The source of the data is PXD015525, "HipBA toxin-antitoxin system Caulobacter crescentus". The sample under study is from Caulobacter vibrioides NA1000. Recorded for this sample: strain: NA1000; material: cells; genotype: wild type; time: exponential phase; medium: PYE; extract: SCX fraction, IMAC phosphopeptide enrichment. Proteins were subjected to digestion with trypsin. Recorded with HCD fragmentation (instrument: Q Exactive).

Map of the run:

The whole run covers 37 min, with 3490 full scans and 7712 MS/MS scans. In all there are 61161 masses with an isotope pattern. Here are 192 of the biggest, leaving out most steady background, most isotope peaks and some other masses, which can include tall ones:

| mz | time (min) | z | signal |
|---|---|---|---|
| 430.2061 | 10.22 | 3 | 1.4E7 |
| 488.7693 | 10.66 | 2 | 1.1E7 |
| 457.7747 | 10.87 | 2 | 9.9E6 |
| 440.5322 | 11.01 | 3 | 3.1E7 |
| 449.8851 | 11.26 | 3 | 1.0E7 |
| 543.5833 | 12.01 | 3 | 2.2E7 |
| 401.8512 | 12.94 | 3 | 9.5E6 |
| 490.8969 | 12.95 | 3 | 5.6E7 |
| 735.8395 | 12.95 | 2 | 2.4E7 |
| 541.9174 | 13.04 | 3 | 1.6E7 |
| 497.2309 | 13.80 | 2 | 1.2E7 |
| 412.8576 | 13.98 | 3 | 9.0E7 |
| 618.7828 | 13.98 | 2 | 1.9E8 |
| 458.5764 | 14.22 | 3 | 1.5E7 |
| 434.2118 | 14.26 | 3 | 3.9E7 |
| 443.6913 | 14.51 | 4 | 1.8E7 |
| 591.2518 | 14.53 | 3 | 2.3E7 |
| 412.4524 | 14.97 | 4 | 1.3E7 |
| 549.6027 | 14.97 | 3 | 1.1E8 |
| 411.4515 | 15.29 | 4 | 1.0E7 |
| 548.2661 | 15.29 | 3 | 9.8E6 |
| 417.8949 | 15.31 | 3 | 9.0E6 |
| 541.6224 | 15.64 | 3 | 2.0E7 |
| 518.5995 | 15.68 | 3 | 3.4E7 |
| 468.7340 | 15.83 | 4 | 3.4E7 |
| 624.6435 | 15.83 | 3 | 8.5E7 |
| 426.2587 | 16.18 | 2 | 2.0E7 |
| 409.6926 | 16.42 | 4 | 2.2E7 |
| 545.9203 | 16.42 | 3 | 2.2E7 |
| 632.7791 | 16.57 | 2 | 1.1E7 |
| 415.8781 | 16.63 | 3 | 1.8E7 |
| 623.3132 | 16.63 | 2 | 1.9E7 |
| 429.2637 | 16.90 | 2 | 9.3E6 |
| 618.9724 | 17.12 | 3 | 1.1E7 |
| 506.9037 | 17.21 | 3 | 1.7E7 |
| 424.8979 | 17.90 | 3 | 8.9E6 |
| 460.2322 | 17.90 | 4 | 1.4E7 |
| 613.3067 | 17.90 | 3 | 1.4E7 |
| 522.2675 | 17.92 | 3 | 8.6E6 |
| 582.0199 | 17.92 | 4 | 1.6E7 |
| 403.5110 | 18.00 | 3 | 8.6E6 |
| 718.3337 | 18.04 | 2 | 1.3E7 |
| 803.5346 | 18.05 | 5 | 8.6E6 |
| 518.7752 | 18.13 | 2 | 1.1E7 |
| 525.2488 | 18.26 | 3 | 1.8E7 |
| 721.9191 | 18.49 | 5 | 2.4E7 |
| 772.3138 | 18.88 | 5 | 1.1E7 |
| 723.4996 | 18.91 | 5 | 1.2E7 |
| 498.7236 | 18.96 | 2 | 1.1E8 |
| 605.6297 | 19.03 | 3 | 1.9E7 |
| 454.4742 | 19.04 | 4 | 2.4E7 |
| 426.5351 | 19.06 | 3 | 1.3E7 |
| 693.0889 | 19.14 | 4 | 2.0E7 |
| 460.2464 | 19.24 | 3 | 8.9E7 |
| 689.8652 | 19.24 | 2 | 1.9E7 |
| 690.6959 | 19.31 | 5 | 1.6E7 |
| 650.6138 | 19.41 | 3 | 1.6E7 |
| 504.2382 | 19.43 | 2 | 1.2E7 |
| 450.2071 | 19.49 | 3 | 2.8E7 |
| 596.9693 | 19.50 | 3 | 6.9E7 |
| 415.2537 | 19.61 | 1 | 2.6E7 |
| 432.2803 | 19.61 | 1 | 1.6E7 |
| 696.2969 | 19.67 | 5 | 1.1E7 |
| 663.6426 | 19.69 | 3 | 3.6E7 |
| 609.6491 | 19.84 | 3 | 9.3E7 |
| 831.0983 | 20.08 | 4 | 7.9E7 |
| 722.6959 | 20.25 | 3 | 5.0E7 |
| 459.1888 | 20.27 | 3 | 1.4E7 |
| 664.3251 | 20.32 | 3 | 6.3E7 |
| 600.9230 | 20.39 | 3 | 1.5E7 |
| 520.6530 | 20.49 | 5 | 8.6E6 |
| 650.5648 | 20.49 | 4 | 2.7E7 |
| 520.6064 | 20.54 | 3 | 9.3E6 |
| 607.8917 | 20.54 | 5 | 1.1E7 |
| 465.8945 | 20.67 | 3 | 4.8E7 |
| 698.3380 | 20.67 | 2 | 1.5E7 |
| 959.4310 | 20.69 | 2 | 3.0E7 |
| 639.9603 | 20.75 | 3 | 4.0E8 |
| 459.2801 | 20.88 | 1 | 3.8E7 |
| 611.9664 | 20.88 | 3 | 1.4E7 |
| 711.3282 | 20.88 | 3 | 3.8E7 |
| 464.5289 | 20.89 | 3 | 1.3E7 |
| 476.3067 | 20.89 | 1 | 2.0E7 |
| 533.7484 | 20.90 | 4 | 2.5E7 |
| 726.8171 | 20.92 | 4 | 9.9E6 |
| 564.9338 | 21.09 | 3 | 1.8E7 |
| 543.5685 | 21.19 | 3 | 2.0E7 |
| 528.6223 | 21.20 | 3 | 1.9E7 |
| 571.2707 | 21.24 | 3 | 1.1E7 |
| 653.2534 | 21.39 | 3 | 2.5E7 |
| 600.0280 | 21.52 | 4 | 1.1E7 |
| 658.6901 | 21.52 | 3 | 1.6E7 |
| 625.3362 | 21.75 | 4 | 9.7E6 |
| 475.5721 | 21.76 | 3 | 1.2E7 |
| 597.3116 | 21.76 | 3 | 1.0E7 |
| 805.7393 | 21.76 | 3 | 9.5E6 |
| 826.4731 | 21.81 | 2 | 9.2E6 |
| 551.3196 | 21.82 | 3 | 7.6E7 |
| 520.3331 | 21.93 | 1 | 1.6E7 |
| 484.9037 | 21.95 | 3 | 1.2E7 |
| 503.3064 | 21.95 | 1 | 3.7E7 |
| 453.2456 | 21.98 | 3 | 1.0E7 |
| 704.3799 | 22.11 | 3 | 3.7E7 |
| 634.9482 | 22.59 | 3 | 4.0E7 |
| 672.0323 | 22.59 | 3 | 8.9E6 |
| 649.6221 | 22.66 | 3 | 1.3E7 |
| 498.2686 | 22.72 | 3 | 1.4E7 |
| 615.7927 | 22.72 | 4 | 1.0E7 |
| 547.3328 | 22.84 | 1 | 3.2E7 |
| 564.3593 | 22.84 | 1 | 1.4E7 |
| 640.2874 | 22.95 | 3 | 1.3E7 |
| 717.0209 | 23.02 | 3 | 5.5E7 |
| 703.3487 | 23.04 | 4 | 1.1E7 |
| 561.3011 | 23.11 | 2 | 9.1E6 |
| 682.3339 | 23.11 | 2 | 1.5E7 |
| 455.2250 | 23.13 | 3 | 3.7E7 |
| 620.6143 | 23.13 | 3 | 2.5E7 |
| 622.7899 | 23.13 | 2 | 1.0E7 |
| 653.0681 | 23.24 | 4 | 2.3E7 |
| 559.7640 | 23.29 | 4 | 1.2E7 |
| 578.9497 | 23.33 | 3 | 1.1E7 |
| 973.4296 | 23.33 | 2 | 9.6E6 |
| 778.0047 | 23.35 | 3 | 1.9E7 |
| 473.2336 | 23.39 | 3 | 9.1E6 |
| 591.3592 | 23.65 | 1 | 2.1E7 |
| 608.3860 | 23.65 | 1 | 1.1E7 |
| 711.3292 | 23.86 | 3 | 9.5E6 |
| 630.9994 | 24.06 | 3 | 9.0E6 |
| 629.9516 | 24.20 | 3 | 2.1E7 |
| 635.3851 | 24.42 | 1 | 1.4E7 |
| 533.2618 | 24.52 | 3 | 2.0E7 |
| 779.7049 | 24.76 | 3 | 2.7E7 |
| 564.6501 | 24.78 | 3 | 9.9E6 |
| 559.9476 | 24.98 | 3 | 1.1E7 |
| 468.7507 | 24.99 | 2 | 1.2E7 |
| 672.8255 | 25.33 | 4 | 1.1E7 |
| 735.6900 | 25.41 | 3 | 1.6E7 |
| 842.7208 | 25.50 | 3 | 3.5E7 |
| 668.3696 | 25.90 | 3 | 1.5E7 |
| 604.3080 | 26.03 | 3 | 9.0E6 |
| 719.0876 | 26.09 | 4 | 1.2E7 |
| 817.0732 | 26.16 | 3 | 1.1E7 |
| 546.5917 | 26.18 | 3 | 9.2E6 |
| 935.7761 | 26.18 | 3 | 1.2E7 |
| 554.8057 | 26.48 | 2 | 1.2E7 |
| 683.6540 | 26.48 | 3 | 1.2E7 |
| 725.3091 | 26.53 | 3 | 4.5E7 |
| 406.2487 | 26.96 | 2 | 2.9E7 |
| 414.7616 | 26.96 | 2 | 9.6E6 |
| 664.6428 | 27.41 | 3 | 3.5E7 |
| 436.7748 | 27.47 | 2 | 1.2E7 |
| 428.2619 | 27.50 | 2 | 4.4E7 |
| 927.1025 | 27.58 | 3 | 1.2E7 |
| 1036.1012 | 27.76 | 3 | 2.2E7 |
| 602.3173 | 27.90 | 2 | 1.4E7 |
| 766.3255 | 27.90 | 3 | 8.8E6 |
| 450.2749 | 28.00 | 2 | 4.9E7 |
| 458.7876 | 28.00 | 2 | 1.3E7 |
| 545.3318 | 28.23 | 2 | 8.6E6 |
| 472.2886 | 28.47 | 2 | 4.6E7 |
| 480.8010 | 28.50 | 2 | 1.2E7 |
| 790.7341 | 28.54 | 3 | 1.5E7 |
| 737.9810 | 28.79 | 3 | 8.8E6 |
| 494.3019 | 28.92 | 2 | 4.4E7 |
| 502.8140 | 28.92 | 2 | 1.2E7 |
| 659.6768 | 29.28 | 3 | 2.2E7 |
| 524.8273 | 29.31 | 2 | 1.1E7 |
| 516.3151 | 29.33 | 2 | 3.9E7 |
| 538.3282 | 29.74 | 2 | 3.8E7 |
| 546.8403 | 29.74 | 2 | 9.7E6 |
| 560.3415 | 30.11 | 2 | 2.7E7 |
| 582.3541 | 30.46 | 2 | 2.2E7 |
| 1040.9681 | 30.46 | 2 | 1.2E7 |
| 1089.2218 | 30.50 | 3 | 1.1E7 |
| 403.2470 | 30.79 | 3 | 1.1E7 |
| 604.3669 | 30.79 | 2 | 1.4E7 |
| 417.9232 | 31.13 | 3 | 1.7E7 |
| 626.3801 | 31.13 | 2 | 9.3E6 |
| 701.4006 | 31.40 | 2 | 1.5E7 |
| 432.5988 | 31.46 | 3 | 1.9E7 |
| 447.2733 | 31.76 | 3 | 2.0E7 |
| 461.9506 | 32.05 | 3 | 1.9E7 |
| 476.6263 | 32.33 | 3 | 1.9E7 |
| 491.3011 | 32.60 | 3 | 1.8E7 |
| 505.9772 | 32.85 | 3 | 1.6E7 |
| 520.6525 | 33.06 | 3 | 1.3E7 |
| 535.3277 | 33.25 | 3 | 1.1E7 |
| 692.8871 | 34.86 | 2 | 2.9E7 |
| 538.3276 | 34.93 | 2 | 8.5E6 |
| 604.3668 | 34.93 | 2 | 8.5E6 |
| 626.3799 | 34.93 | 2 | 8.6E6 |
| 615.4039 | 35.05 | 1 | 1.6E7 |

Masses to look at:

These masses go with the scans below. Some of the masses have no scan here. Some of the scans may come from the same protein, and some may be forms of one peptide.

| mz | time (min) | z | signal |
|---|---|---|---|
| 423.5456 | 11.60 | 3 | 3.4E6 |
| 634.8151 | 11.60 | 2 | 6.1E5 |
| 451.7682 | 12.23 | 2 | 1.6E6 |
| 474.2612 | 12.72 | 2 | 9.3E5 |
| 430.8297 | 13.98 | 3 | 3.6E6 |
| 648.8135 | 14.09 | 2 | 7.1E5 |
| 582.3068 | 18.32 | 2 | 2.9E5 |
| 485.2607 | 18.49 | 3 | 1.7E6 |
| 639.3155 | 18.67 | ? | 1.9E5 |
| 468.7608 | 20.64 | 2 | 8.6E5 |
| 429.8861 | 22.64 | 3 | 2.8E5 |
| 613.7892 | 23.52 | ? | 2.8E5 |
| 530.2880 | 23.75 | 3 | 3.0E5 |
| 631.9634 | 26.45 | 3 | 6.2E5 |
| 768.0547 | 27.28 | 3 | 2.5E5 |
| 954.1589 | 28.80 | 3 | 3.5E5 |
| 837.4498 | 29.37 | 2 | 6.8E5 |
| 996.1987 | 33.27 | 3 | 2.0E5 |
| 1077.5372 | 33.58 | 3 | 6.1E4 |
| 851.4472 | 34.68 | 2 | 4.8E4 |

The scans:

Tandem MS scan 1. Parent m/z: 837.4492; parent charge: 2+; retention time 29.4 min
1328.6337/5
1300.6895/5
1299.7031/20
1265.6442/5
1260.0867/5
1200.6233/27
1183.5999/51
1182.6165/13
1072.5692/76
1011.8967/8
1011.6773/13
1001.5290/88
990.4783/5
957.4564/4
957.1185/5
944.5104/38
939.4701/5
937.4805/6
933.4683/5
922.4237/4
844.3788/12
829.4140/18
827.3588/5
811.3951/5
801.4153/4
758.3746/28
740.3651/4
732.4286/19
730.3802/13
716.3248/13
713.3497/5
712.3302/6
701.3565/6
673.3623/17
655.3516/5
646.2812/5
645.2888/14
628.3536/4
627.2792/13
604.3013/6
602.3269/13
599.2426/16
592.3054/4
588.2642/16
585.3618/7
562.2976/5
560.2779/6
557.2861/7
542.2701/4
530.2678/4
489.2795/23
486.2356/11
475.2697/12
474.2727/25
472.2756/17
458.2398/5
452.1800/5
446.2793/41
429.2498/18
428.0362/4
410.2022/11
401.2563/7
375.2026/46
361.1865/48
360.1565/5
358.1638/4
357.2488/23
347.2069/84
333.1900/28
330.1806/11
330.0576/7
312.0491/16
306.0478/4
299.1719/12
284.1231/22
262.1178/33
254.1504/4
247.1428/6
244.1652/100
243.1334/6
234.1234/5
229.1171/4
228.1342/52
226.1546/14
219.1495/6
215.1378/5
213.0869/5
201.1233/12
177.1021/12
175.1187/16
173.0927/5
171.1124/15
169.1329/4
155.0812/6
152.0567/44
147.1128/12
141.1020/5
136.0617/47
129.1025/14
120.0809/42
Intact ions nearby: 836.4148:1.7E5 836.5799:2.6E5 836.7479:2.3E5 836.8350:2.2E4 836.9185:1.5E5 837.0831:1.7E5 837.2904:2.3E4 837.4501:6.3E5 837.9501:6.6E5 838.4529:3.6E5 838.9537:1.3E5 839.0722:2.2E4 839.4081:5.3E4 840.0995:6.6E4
Call: LGGFVQAGPDFIDIPK
Reliability: 0.99
Runners-up: -
Peaks accounted for:
y1	147.1128
y2	244.1652
y3	357.2488
y4	472.2756
y5	585.3618
y6	732.4286
y8	944.5104
y9	1001.5290
y10	1072.5692
y11	1200.6233
y12	1299.7031
b2	171.1124
b3	228.1342
b4	375.2026
b5	474.2727
b6	602.3269
b7	673.3623
y1-H2O	129.1025
y2-H2O	226.1546
y11-H2O	1182.6165
y11-NH3	1183.5999
y11-NH3 2+	592.3054
b7-H2O	655.3516
a4	347.2069
a5	446.2793
internal-GP	155.0812
internal-ID-CO	201.1233
internal-PD	213.0869
internal-FV-CO	219.1495
internal-ID	229.1171
internal-FV	247.1428
internal-GGF	262.1178
internal-VQA	299.1719
internal-PDF	360.1565
internal-GGFV	361.1865
internal-PDFID	588.2642
imm F	120.0809

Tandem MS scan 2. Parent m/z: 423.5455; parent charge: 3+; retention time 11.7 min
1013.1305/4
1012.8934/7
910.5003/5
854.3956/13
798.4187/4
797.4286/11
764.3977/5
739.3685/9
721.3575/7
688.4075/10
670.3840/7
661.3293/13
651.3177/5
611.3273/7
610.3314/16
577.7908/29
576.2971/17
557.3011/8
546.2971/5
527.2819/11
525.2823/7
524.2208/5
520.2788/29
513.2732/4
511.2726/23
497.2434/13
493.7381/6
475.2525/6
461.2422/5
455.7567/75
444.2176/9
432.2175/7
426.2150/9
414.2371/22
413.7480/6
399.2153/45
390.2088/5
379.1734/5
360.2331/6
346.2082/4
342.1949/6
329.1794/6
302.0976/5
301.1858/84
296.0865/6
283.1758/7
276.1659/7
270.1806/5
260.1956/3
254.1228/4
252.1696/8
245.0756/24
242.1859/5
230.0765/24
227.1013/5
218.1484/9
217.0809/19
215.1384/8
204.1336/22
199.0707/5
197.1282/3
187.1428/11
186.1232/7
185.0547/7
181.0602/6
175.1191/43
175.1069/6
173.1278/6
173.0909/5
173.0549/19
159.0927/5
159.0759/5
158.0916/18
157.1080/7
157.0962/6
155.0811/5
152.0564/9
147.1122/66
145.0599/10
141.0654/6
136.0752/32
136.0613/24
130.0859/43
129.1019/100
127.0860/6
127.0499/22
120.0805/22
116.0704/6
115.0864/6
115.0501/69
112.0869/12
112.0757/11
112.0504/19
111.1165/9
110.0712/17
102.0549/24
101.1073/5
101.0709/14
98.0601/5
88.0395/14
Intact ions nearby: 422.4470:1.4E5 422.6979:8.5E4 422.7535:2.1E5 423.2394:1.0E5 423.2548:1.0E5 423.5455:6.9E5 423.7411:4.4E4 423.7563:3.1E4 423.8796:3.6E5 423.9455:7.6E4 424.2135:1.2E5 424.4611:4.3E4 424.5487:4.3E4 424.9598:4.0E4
Call: GGDELNRPEPGK
Reliability: 0.99
Runners-up: -
Peaks accounted for:
y1	147.1122
y2	204.1336
y3	301.1858
y5	527.2819
y6 2+	342.1949
y7	797.4286
y7 2+	399.2153
y8	910.5003
y8 2+	455.7567
y9 2+	520.2788
y10 2+	577.7908
b2	115.0501
b3	230.0765
y1-H2O	129.1019
y1-NH3	130.0859
y2-H2O	186.1232
y3-H2O	283.1758
y7-H2O 2+	390.2088
y9-H2O 2+	511.2726
internal-GDE	302.0976
internal-NRPE	497.2434
internal-ELNR	513.2732
imm D	88.0395
imm K	101.1073
imm E	102.0549
imm R-NH3	112.0869

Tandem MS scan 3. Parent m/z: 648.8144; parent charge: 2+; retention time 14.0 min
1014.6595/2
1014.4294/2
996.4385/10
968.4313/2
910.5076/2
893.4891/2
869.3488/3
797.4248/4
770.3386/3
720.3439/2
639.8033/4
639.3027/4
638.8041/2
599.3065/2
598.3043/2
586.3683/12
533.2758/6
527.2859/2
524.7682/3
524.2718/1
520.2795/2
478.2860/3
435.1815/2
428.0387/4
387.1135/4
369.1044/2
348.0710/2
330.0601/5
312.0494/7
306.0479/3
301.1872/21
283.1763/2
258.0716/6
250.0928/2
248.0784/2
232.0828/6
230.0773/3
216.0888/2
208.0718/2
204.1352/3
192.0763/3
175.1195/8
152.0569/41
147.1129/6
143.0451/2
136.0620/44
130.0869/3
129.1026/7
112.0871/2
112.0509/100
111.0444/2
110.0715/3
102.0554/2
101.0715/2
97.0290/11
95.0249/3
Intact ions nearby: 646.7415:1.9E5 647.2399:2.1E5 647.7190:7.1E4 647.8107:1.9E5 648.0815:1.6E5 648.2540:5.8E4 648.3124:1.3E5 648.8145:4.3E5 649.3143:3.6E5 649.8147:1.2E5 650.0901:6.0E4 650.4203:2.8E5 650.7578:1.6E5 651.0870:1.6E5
Against scan 2, this peptide measures about 28.00 Da heavier. The peaks in common include scan 2's y1, y2, y3, y5, y7, y8 and y9 2+. Shifted by that mass: scan 2's b2 to 143.0451, b3 to 258.0716.
Call: [Formyl]-GGDELNRPEPGK
Reliability: 0.80
Runners-up: -
Peaks accounted for:
y1	147.1129
y2	204.1352
y3	301.1872
y5	527.2859
y7	797.4248
y8	910.5076
y9 2+	520.2795
b2	143.0451
b3	258.0716
b4	387.1135
b7	770.3386
b9	996.4385
y1-H2O	129.1026
y1-NH3	130.0869
y3-H2O	283.1763
y8-NH3	893.4891
b4-H2O	369.1044
a3	230.0773
prec-H2O 2+	639.8033
imm E	102.0554
imm R-NH3	112.0871

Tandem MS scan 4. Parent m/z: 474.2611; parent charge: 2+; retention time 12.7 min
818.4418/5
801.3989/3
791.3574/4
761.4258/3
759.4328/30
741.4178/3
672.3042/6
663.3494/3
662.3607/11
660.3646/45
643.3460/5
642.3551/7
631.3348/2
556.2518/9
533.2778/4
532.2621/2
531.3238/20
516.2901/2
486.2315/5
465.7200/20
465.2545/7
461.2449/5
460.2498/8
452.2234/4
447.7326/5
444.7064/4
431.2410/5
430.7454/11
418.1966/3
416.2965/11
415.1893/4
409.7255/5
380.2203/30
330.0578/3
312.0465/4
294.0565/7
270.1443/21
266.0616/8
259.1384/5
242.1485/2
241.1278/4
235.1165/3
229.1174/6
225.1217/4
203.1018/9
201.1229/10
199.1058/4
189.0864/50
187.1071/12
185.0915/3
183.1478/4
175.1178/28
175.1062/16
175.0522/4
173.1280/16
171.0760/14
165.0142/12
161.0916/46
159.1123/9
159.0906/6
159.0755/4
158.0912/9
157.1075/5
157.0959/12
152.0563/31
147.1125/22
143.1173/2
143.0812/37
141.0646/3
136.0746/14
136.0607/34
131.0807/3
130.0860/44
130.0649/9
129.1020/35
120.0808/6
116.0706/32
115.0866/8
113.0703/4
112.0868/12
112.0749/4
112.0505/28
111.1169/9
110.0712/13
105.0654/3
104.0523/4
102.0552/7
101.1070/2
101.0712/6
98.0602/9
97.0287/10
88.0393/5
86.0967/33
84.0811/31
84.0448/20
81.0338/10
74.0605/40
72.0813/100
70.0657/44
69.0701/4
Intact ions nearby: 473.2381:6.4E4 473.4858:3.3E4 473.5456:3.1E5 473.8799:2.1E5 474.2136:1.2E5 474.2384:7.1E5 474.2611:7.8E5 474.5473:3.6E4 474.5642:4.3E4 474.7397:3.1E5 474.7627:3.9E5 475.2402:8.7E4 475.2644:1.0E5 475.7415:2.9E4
Call: STVEDRLK
Reliability: 0.99
Runners-up: -
Peaks accounted for:
y1	147.1125
y3	416.2965
y4	531.3238
y5	660.3646
y6	759.4328
y6 2+	380.2203
y7 2+	430.7454
b2	189.0864
y1-H2O	129.1020
y1-NH3	130.0860
y5-H2O	642.3551
y6-H2O	741.4178
b2-H2O	171.0760
b3-H2O	270.1443
a2	161.0916
prec-H2O 2+	465.2545
imm V	72.0813
imm T	74.0605
imm E-H2O	84.0448
imm K-NH3	84.0811
imm L/I	86.0967
imm D	88.0393
imm K	101.1070
imm E	102.0552
imm R-NH3	112.0868
Likely interfering peptide: REEAWTR, 2+, precursor 474.24. Ions: y1 175.1178, b3 415.1893, b4 486.2315, y4 533.2778, b5 672.3042

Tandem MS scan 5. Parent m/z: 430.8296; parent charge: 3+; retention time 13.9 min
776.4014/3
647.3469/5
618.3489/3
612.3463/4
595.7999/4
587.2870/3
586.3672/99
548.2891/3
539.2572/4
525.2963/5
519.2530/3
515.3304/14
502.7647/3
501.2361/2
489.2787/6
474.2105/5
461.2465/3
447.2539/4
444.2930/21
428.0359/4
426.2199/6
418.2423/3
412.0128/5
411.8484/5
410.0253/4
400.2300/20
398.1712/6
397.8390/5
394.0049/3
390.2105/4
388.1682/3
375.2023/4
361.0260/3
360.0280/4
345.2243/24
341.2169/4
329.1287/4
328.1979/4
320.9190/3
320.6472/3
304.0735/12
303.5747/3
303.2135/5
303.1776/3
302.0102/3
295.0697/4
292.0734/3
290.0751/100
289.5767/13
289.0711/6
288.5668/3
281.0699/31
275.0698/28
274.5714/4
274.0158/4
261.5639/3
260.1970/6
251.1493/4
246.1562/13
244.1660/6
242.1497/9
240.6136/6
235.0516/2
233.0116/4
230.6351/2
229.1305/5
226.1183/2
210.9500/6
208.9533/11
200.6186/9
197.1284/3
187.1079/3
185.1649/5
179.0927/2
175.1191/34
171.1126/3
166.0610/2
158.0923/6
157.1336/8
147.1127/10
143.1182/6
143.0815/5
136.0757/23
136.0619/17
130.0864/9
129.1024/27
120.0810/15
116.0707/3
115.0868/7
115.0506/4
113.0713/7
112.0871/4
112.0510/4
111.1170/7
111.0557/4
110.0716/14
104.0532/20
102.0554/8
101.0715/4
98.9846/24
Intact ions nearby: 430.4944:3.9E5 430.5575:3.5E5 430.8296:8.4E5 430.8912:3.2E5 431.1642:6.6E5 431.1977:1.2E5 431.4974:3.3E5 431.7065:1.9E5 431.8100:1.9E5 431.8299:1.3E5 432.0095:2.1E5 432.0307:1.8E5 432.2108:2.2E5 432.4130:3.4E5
Call: no reliable match

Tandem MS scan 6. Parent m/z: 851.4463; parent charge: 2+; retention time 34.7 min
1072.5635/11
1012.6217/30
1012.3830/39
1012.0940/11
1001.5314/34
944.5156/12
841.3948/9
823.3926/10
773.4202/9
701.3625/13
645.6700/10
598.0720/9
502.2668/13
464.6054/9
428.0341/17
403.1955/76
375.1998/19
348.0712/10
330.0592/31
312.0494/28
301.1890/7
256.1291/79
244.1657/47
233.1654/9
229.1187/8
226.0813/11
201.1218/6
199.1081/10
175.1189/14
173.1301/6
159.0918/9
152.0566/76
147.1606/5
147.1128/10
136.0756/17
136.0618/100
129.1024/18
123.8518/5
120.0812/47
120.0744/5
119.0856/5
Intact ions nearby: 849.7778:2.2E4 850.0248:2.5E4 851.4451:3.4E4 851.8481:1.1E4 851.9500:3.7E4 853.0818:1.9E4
Relative to scan 1, the neutral mass is about 27.99 Da heavier. Recurring here: that scan's y1, y2, y8, y9 and y10. Moved by the same mass: scan 1's b2 to 199.1081, b3 to 256.1291, b4 to 403.1955, b5 to 502.2668, b7 to 701.3625.
Call: [Formyl]-LGGFVQAGPDFIDIPK
Reliability: 0.90
Runners-up: -
Peaks accounted for:
y1	147.1128
y2	244.1657
y8	944.5156
y9	1001.5314
y10	1072.5635
b2	199.1081
b3	256.1291
b4	403.1955
b5	502.2668
b7	701.3625
y1-H2O	129.1024
imm F	120.0812

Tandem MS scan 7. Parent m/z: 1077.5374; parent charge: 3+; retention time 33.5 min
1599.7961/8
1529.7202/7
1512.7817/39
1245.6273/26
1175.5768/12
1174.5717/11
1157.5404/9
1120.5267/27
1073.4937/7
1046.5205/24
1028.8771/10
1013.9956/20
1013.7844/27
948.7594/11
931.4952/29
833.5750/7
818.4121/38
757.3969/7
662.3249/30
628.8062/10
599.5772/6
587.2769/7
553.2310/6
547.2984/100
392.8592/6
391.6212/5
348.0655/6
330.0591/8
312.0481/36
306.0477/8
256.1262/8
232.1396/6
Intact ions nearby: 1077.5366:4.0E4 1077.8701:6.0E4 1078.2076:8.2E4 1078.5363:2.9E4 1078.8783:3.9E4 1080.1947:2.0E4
Call: TLSGNNPFNGATVMNLSPAVAQDLGVDPFAGR
Reliability: 0.90
Runners-up: -
Peaks accounted for:
y2	232.1396
y5	547.2984
y6	662.3249
y8	818.4121
y9	931.4952
y10	1046.5205
y12	1245.6273
y15	1512.7817
y16	1599.7961
b6	587.2769
b11	1073.4937
internal-SPA	256.1262

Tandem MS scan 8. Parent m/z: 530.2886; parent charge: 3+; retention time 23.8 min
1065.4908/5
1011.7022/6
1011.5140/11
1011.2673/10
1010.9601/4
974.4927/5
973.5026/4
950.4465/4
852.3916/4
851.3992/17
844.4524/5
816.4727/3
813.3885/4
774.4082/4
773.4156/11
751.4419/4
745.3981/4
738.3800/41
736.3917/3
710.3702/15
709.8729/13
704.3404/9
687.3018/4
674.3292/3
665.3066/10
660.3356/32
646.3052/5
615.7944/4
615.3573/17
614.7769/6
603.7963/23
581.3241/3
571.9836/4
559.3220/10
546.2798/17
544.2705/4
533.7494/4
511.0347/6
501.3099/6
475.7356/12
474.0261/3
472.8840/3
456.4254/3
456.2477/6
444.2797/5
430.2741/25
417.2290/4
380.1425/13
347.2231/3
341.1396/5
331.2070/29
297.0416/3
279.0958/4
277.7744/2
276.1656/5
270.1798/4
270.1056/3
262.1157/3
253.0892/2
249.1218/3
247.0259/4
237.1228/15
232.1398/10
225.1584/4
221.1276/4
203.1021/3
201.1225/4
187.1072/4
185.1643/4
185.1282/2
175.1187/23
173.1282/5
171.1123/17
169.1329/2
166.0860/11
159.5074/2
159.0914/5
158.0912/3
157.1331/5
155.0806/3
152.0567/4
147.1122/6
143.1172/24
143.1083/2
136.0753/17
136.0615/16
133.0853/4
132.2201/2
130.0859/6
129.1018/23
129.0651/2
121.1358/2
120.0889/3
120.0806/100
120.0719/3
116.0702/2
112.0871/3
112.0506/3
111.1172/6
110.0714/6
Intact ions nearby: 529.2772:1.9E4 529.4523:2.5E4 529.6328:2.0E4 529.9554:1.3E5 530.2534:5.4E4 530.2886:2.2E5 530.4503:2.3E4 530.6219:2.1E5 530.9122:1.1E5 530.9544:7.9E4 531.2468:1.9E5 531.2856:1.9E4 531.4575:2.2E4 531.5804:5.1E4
Call: LGVLDSEVISMNRR
Reliability: 0.90
Runners-up: -
Peaks accounted for:
y1	175.1187
y9 2+	546.2798
y10 2+	603.7963
y11 2+	660.3356
y12 2+	709.8729
y13 2+	738.3800
b2	171.1123
b3	270.1798
y1-NH3	158.0912
y5-NH3	646.3052
a2	143.1172
imm R-NH3	112.0871
y12 2+ isotope	710.3702

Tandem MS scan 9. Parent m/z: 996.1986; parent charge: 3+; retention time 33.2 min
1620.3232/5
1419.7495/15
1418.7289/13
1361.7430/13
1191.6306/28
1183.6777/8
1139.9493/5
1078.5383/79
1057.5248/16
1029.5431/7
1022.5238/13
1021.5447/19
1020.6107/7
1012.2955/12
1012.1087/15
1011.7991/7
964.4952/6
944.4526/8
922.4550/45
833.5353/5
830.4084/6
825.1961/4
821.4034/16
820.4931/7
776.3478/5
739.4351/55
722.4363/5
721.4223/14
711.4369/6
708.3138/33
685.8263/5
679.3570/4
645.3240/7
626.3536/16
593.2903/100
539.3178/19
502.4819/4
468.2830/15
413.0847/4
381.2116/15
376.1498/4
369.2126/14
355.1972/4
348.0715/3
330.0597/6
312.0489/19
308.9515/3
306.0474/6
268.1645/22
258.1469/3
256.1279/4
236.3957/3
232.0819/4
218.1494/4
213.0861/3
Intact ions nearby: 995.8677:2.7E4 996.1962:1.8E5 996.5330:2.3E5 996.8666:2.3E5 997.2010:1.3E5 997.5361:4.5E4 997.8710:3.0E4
Call: LSPAVTGLPAIYAEGQGGLLGVTLDPDYAK
Reliability: 0.99
Runners-up: -
Peaks accounted for:
y2	218.1494
y3	381.2116
y5	593.2903
y6	708.3138
y7	821.4034
y8	922.4550
y10	1078.5383
y11	1191.6306
y13	1361.7430
y14	1418.7289
b4	369.2126
b5	468.2830
b7	626.3536
b8	739.4351
b11	1020.6107
b12	1183.6777
b8-H2O	721.4223
a8	711.4369
internal-DP	213.0861
internal-SPA	256.1279
internal-VTG	258.1469
internal-PAV	268.1645
internal-SPAV	355.1972
internal-PDY	376.1498
internal-PAVTGL	539.3178
internal-PAIYAE	645.3240

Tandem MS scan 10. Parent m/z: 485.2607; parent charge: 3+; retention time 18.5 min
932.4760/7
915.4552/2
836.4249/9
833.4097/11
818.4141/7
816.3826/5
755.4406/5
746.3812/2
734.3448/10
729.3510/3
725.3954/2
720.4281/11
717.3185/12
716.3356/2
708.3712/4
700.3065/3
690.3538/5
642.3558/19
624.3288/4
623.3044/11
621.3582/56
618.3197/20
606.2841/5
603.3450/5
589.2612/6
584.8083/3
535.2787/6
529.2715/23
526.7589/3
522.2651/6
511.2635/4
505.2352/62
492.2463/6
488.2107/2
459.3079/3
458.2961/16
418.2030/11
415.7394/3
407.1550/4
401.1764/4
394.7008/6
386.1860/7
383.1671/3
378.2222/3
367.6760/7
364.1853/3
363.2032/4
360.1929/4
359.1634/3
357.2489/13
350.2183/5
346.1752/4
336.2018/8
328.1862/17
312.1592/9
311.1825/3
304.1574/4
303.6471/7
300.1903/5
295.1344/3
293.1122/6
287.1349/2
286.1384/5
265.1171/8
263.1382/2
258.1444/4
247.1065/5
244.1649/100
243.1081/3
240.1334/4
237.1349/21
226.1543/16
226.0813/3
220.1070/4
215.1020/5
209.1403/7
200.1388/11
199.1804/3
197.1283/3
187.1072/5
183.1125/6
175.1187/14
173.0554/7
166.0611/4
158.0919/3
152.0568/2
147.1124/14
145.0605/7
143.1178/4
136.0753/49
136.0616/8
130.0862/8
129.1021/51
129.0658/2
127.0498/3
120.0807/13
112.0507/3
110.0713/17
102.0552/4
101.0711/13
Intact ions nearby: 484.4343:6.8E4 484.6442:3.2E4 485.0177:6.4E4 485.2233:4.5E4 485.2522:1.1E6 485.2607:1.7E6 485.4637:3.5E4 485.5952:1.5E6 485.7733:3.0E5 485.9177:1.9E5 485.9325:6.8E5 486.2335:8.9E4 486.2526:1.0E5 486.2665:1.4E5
Call: AKYENQVYTLPK
Reliability: 0.99
Runners-up: -
Peaks accounted for:
y1	147.1124
y2	244.1649
y3	357.2489
y4	458.2961
y5	621.3582
y5 2+	311.1825
y6	720.4281
b2	200.1388
b3	363.2032
b4	492.2463
b5	606.2841
b5 2+	303.6471
b6	734.3448
b6 2+	367.6760
b7	833.4097
y1-H2O	129.1021
y1-NH3	130.0862
y2-H2O	226.1543
y5-H2O	603.3450
y7-H2O 2+	415.7394
b2-NH3	183.1125
b3-NH3	346.1752
b5-NH3	589.2612
b5-NH3 2+	295.1344
b6-H2O	716.3356
b6-NH3	717.3185
b6-NH3 2+	359.1634
b7-NH3	816.3826
internal-VYT	364.1853
internal-YEN	407.1550
imm Q	101.0711
imm E	102.0552
imm Y	136.0753
Likely interfering peptide: DGLVHVSQISNER, 3+, precursor 485.25. Ions: b2 173.0554, y1 175.1187, b3 286.1384, y3 418.2030, y4 505.2352, b5 522.2651, y5 618.3197, y6 746.3812, b8 836.4249, y8 932.4760

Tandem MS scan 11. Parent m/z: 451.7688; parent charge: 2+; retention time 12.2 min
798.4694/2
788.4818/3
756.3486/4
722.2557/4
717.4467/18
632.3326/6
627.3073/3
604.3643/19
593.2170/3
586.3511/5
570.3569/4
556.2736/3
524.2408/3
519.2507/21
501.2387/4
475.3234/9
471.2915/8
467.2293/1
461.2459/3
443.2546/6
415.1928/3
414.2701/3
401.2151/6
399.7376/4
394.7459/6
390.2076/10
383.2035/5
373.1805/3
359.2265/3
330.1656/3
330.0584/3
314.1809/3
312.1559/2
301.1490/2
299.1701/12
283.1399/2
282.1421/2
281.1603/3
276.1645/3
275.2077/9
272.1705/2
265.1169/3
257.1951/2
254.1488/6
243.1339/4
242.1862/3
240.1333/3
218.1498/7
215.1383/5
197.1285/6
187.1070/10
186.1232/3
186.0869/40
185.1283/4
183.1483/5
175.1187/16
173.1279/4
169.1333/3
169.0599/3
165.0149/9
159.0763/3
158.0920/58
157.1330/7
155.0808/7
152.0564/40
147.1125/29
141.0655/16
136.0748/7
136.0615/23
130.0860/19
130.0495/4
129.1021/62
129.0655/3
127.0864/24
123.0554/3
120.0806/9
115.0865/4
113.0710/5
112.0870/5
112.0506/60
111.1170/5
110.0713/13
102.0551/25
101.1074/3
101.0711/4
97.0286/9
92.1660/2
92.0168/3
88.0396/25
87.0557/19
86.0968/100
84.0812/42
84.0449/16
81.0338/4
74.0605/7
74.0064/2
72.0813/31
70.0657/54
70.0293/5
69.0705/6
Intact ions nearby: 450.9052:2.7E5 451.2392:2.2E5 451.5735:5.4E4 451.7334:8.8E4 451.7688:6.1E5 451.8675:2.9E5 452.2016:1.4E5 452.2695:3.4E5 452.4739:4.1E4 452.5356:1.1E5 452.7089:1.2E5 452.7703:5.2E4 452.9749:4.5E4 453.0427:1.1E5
Call: NAIESIKK
Reliability: 0.99
Runners-up: -
Peaks accounted for:
y1	147.1125
y2	275.2077
y4	475.3234
y5	604.3643
y6	717.4467
y6 2+	359.2265
y7	788.4818
y7 2+	394.7459
b2	186.0869
b3	299.1701
y1-H2O	129.1021
y1-NH3	130.0860
y2-H2O	257.1951
y5-H2O	586.3511
b2-NH3	169.0599
b3-H2O	281.1603
b3-NH3	282.1421
a1	87.0557
a2	158.0920
prec-NH3 2+	443.2546
internal-IES-H2O	312.1559
internal-IES	330.1656
imm E-H2O	84.0449
imm K-NH3	84.0812
imm L/I	86.0968
imm K	101.1074
imm E	102.0551

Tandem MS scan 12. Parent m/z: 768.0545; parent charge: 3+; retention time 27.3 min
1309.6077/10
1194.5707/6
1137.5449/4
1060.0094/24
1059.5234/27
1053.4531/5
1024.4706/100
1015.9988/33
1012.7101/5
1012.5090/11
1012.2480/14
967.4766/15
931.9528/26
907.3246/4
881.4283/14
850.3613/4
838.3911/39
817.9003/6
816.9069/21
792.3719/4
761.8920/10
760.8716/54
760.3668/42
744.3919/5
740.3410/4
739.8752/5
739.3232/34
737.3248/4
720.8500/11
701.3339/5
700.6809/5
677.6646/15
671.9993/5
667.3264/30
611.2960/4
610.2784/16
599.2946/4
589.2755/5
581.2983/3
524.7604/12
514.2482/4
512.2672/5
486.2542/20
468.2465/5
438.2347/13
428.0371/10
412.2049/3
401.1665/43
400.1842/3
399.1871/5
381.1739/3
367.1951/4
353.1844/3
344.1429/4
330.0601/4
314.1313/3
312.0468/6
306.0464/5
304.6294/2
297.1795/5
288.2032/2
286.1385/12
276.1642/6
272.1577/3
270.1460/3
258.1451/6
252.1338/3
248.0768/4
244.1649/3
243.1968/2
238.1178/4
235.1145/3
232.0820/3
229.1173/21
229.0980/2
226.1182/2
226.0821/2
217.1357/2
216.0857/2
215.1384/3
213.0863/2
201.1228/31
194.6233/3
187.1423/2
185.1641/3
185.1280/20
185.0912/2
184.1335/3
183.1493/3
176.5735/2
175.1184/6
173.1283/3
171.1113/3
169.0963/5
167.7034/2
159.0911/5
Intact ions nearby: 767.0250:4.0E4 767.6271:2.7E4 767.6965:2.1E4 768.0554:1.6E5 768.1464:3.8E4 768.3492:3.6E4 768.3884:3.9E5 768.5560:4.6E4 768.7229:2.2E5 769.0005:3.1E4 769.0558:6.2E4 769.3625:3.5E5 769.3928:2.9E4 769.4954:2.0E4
Call: ALSPATEIWGVEPAGFDETRR
Reliability: 0.99
Runners-up: -
Peaks accounted for:
y1	175.1184
y6 2+	412.2049
y9 2+	524.7604
y12 2+	667.3264
y13 2+	760.3668
y14 2+	816.9069
y15 2+	881.4283
y16 2+	931.9528
y17 2+	967.4766
y18 2+	1015.9988
y18 3+	677.6646
b2	185.1280
b3	272.1577
a3	244.1649
internal-PAG	226.1182
internal-PAT-H2O	252.1338
internal-PAT	270.1460
internal-GVE	286.1385
internal-PATE	399.1871
internal-PATEI	512.2672
imm W	159.0911
y13 2+ isotope	760.8716

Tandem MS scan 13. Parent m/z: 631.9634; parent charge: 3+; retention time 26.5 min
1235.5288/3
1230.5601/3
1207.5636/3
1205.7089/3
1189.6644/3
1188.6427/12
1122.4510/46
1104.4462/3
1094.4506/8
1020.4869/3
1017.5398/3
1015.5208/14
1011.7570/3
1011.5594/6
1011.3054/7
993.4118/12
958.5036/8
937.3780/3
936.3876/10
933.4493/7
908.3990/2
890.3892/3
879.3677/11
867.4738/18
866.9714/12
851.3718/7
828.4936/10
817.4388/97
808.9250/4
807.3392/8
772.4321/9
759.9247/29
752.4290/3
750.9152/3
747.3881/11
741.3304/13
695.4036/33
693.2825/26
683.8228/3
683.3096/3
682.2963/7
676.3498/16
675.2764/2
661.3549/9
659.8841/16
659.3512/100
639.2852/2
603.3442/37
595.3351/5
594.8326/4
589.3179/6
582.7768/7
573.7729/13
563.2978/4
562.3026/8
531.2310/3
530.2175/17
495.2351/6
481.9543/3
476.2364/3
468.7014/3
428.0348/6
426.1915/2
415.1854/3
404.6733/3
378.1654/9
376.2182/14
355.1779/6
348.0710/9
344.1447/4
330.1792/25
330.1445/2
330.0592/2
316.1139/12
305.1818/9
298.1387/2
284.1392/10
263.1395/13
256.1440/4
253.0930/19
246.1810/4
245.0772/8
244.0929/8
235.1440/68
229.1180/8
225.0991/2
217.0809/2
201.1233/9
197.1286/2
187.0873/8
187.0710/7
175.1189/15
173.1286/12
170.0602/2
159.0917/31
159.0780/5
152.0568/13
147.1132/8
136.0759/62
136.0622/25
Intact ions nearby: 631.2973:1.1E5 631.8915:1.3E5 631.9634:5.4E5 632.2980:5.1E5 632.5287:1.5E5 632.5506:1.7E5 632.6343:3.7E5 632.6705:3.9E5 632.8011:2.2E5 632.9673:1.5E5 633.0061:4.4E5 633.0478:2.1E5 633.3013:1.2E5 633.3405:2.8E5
Call: EREDYWGGEIPWASAK
Reliability: 0.99
Runners-up: -
Peaks accounted for:
y1	147.1132
y3	305.1818
y4	376.2182
y5	562.3026
y6	659.3512
y6 2+	330.1792
y7	772.4321
y9	958.5036
y10	1015.5208
b3	415.1854
b4	530.2175
b5	693.2825
b6	879.3677
b7	936.3876
b7 2+	468.7014
b8	993.4118
b9	1122.4510
b10	1235.5288
y2-NH3	201.1233
b5-H2O	675.2764
b9-H2O	1104.4462
a6	851.3718
a9	1094.4506
internal-GGE	244.0929
internal-PWA	355.1779
imm Y	136.0759
imm W	159.0917
Likely interfering peptide: DHPYGHTVIGSMADLDAASLDDVK, 4+, precursor 632.55. Ions: y2 246.1810, b2 253.0930, y4 476.2364, y5 589.3179, y6 676.3498, y7 747.3881, y9 933.4493, b9 1020.4869

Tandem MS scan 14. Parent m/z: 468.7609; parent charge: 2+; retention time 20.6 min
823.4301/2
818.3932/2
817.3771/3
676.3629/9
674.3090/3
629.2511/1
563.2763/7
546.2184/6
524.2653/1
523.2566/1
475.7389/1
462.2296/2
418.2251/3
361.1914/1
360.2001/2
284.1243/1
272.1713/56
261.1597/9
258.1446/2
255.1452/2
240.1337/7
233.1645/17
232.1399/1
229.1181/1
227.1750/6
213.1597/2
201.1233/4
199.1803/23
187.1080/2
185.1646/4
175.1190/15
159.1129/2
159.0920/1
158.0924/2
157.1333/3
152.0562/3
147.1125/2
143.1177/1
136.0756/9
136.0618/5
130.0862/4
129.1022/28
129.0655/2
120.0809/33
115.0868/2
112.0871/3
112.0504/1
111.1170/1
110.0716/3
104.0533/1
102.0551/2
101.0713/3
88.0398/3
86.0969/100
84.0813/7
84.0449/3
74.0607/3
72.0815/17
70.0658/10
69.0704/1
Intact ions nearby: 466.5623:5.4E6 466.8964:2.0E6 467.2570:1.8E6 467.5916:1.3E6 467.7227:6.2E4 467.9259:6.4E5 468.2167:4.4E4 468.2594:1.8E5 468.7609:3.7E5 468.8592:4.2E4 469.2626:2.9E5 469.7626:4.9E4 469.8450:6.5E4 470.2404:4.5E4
Call: LFITTGER
Reliability: 0.99
Runners-up: -
Peaks accounted for:
y1	175.1190
y4	462.2296
y5	563.2763
y6	676.3629
y7	823.4301
b2	261.1597
y1-NH3	158.0924
a2	233.1645
imm T	74.0607
imm E-H2O	84.0449
imm L/I	86.0969
imm E	102.0551
imm R-NH3	112.0871
imm F	120.0809

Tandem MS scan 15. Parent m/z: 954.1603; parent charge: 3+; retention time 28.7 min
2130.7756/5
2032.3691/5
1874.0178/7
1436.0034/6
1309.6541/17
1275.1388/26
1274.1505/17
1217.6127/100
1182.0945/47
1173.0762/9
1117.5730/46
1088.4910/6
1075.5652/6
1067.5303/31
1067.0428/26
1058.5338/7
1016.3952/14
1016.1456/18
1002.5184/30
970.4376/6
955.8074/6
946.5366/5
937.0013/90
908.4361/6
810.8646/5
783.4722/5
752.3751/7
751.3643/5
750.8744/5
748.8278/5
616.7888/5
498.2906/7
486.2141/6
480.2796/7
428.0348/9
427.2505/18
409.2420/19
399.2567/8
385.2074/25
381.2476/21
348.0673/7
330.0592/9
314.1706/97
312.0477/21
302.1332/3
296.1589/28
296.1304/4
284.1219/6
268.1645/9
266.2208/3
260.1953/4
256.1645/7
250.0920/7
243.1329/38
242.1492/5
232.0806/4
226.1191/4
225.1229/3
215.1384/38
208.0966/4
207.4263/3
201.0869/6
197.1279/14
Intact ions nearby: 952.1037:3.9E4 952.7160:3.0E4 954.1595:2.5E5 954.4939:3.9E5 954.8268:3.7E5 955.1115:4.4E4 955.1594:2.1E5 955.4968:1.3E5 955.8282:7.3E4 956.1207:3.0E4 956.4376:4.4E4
Call: EIAIAETEMPGLMATRAEYGPQQILK
Reliability: 0.90
Runners-up: -
Peaks accounted for:
y2	260.1953
y7	783.4722
y8	946.5366
y9	1075.5652
y17 2+	937.0013
y18 2+	1002.5184
y19 2+	1067.0428
y20 2+	1117.5730
y21 2+	1182.0945
y22 2+	1217.6127
y23 2+	1274.1505
y24 2+	1309.6541
b2	243.1329
b3	314.1706
b4	427.2505
b5	498.2906
y9-NH3	1058.5338
y21-H2O 2+	1173.0762
b2-H2O	225.1229
b3-H2O	296.1589
b4-H2O	409.2420
b5-H2O	480.2796
b9-H2O	970.4376
a2	215.1384
a4	399.2567
internal-AE	201.0869
internal-PQ	226.1191
internal-QI	242.1492
internal-AIA	256.1645
internal-PGL	268.1645
internal-AET-H2O	284.1219
internal-AET	302.1332
internal-AIAE	385.2074

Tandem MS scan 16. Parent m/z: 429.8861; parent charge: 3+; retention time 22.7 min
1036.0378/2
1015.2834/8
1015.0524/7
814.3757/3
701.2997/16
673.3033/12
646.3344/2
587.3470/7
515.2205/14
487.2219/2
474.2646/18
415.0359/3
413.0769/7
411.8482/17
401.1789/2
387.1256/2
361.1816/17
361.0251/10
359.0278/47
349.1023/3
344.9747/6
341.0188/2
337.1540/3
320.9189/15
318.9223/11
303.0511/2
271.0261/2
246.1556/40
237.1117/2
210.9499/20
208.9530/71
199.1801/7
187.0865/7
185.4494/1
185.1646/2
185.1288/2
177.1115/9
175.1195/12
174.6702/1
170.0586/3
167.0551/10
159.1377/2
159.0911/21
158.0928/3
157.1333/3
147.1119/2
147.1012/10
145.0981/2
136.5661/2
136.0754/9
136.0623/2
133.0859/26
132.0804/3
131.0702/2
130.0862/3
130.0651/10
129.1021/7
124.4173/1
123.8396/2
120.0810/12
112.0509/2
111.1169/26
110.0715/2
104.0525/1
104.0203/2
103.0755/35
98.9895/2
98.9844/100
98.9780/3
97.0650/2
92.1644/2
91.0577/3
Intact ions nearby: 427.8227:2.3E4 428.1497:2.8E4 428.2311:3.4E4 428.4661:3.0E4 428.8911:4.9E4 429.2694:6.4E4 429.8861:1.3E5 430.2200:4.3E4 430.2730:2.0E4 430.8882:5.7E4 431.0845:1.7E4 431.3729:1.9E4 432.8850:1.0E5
Call: REDGGWLIDAR
Reliability: 0.99
Runners-up: -
Peaks accounted for:
y1	175.1195
y2	246.1556
y3	361.1816
y4	474.2646
y5	587.3470
b3	401.1789
b5	515.2205
b6	701.2997
b7	814.3757
y1-NH3	158.0928
a5	487.2219
a6	673.3033
imm W	159.0911

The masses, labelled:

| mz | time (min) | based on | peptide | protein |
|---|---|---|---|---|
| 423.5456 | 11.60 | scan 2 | GGDELNRPEPGK | Glucose / sorbosone dehydrogenase (A0A0H3C7S1) |
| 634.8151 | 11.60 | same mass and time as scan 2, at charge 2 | GGDELNRPEPGK | Glucose / sorbosone dehydrogenase (A0A0H3C7S1) |
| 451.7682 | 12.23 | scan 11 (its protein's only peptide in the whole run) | NAIESIKK | CC_2965 (rests on one peptide) |
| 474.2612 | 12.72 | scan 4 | STVEDRLK | Endoribonuclease L-PSP (A0A0H3CA66) |
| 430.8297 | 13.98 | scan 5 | unknown | - |
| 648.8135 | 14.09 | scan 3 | [Formyl]-GGDELNRPEPGK (uncertain) | Glucose / sorbosone dehydrogenase (A0A0H3C7S1), if the peptide is right |
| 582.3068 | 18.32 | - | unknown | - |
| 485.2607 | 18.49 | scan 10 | AKYENQVYTLPK | ahcY |
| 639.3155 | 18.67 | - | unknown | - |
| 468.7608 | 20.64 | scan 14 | LFITTGER | Glucose / sorbosone dehydrogenase (A0A0H3C7S1) |
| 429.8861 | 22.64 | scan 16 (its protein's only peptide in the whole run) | REDGGWLIDAR | Magnesium and cobalt efflux protein corC-like protein (A0A0H3C5Q3) (rests on one peptide) |
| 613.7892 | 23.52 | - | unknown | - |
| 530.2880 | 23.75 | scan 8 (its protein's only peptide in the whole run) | LGVLDSEVISMNRR | rpoH (rests on one peptide) |
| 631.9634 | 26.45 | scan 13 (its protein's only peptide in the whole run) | EREDYWGGEIPWASAK | Type I restriction-modification system specificity subunit (A0A0H3C7H7) (rests on one peptide) |
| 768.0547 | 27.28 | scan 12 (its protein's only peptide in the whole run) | ALSPATEIWGVEPAGFDETRR | Threo-3-hydroxyaspartate ammonia-lyase (A0A0H3CCI7) (rests on one peptide) |
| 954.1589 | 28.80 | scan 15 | EIAIAETEMPGLMATRAEYGPQQILK | ahcY |
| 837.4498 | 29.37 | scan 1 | LGGFVQAGPDFIDIPK | Endoribonuclease L-PSP (A0A0H3CA66) |
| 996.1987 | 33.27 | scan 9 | LSPAVTGLPAIYAEGQGGLLGVTLDPDYAK | Glucose / sorbosone dehydrogenase (A0A0H3C7S1) |
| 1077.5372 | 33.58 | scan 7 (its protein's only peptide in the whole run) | TLSGNNPFNGATVMNLSPAVAQDLGVDPFAGR | DegP/HtrA-family serine protease (A0A0H3C696) (rests on one peptide) |
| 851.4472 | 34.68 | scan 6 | [Formyl]-LGGFVQAGPDFIDIPK | Endoribonuclease L-PSP (A0A0H3CA66) |

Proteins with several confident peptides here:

- Scans 1, 4 and 6: 2 peptides of Endoribonuclease L-PSP (CCNA_02241, A0A0H3CA66). These scans cover residues 4-11 and 96-111 of its 155 residues.
- Scans 2, 9 and 14: 3 peptides of Glucose / sorbosone dehydrogenase (CCNA_01575, A0A0H3C7S1). These scans cover residues 103-132, 196-203 and 275-286 of its 408 residues. Scan 3 may belong here too.
- Scans 10 and 15: 2 peptides of Adenosylhomocysteinase (ahcY, Q9ABH0). These scans cover residues 18-43 and 408-419 of its 463 residues.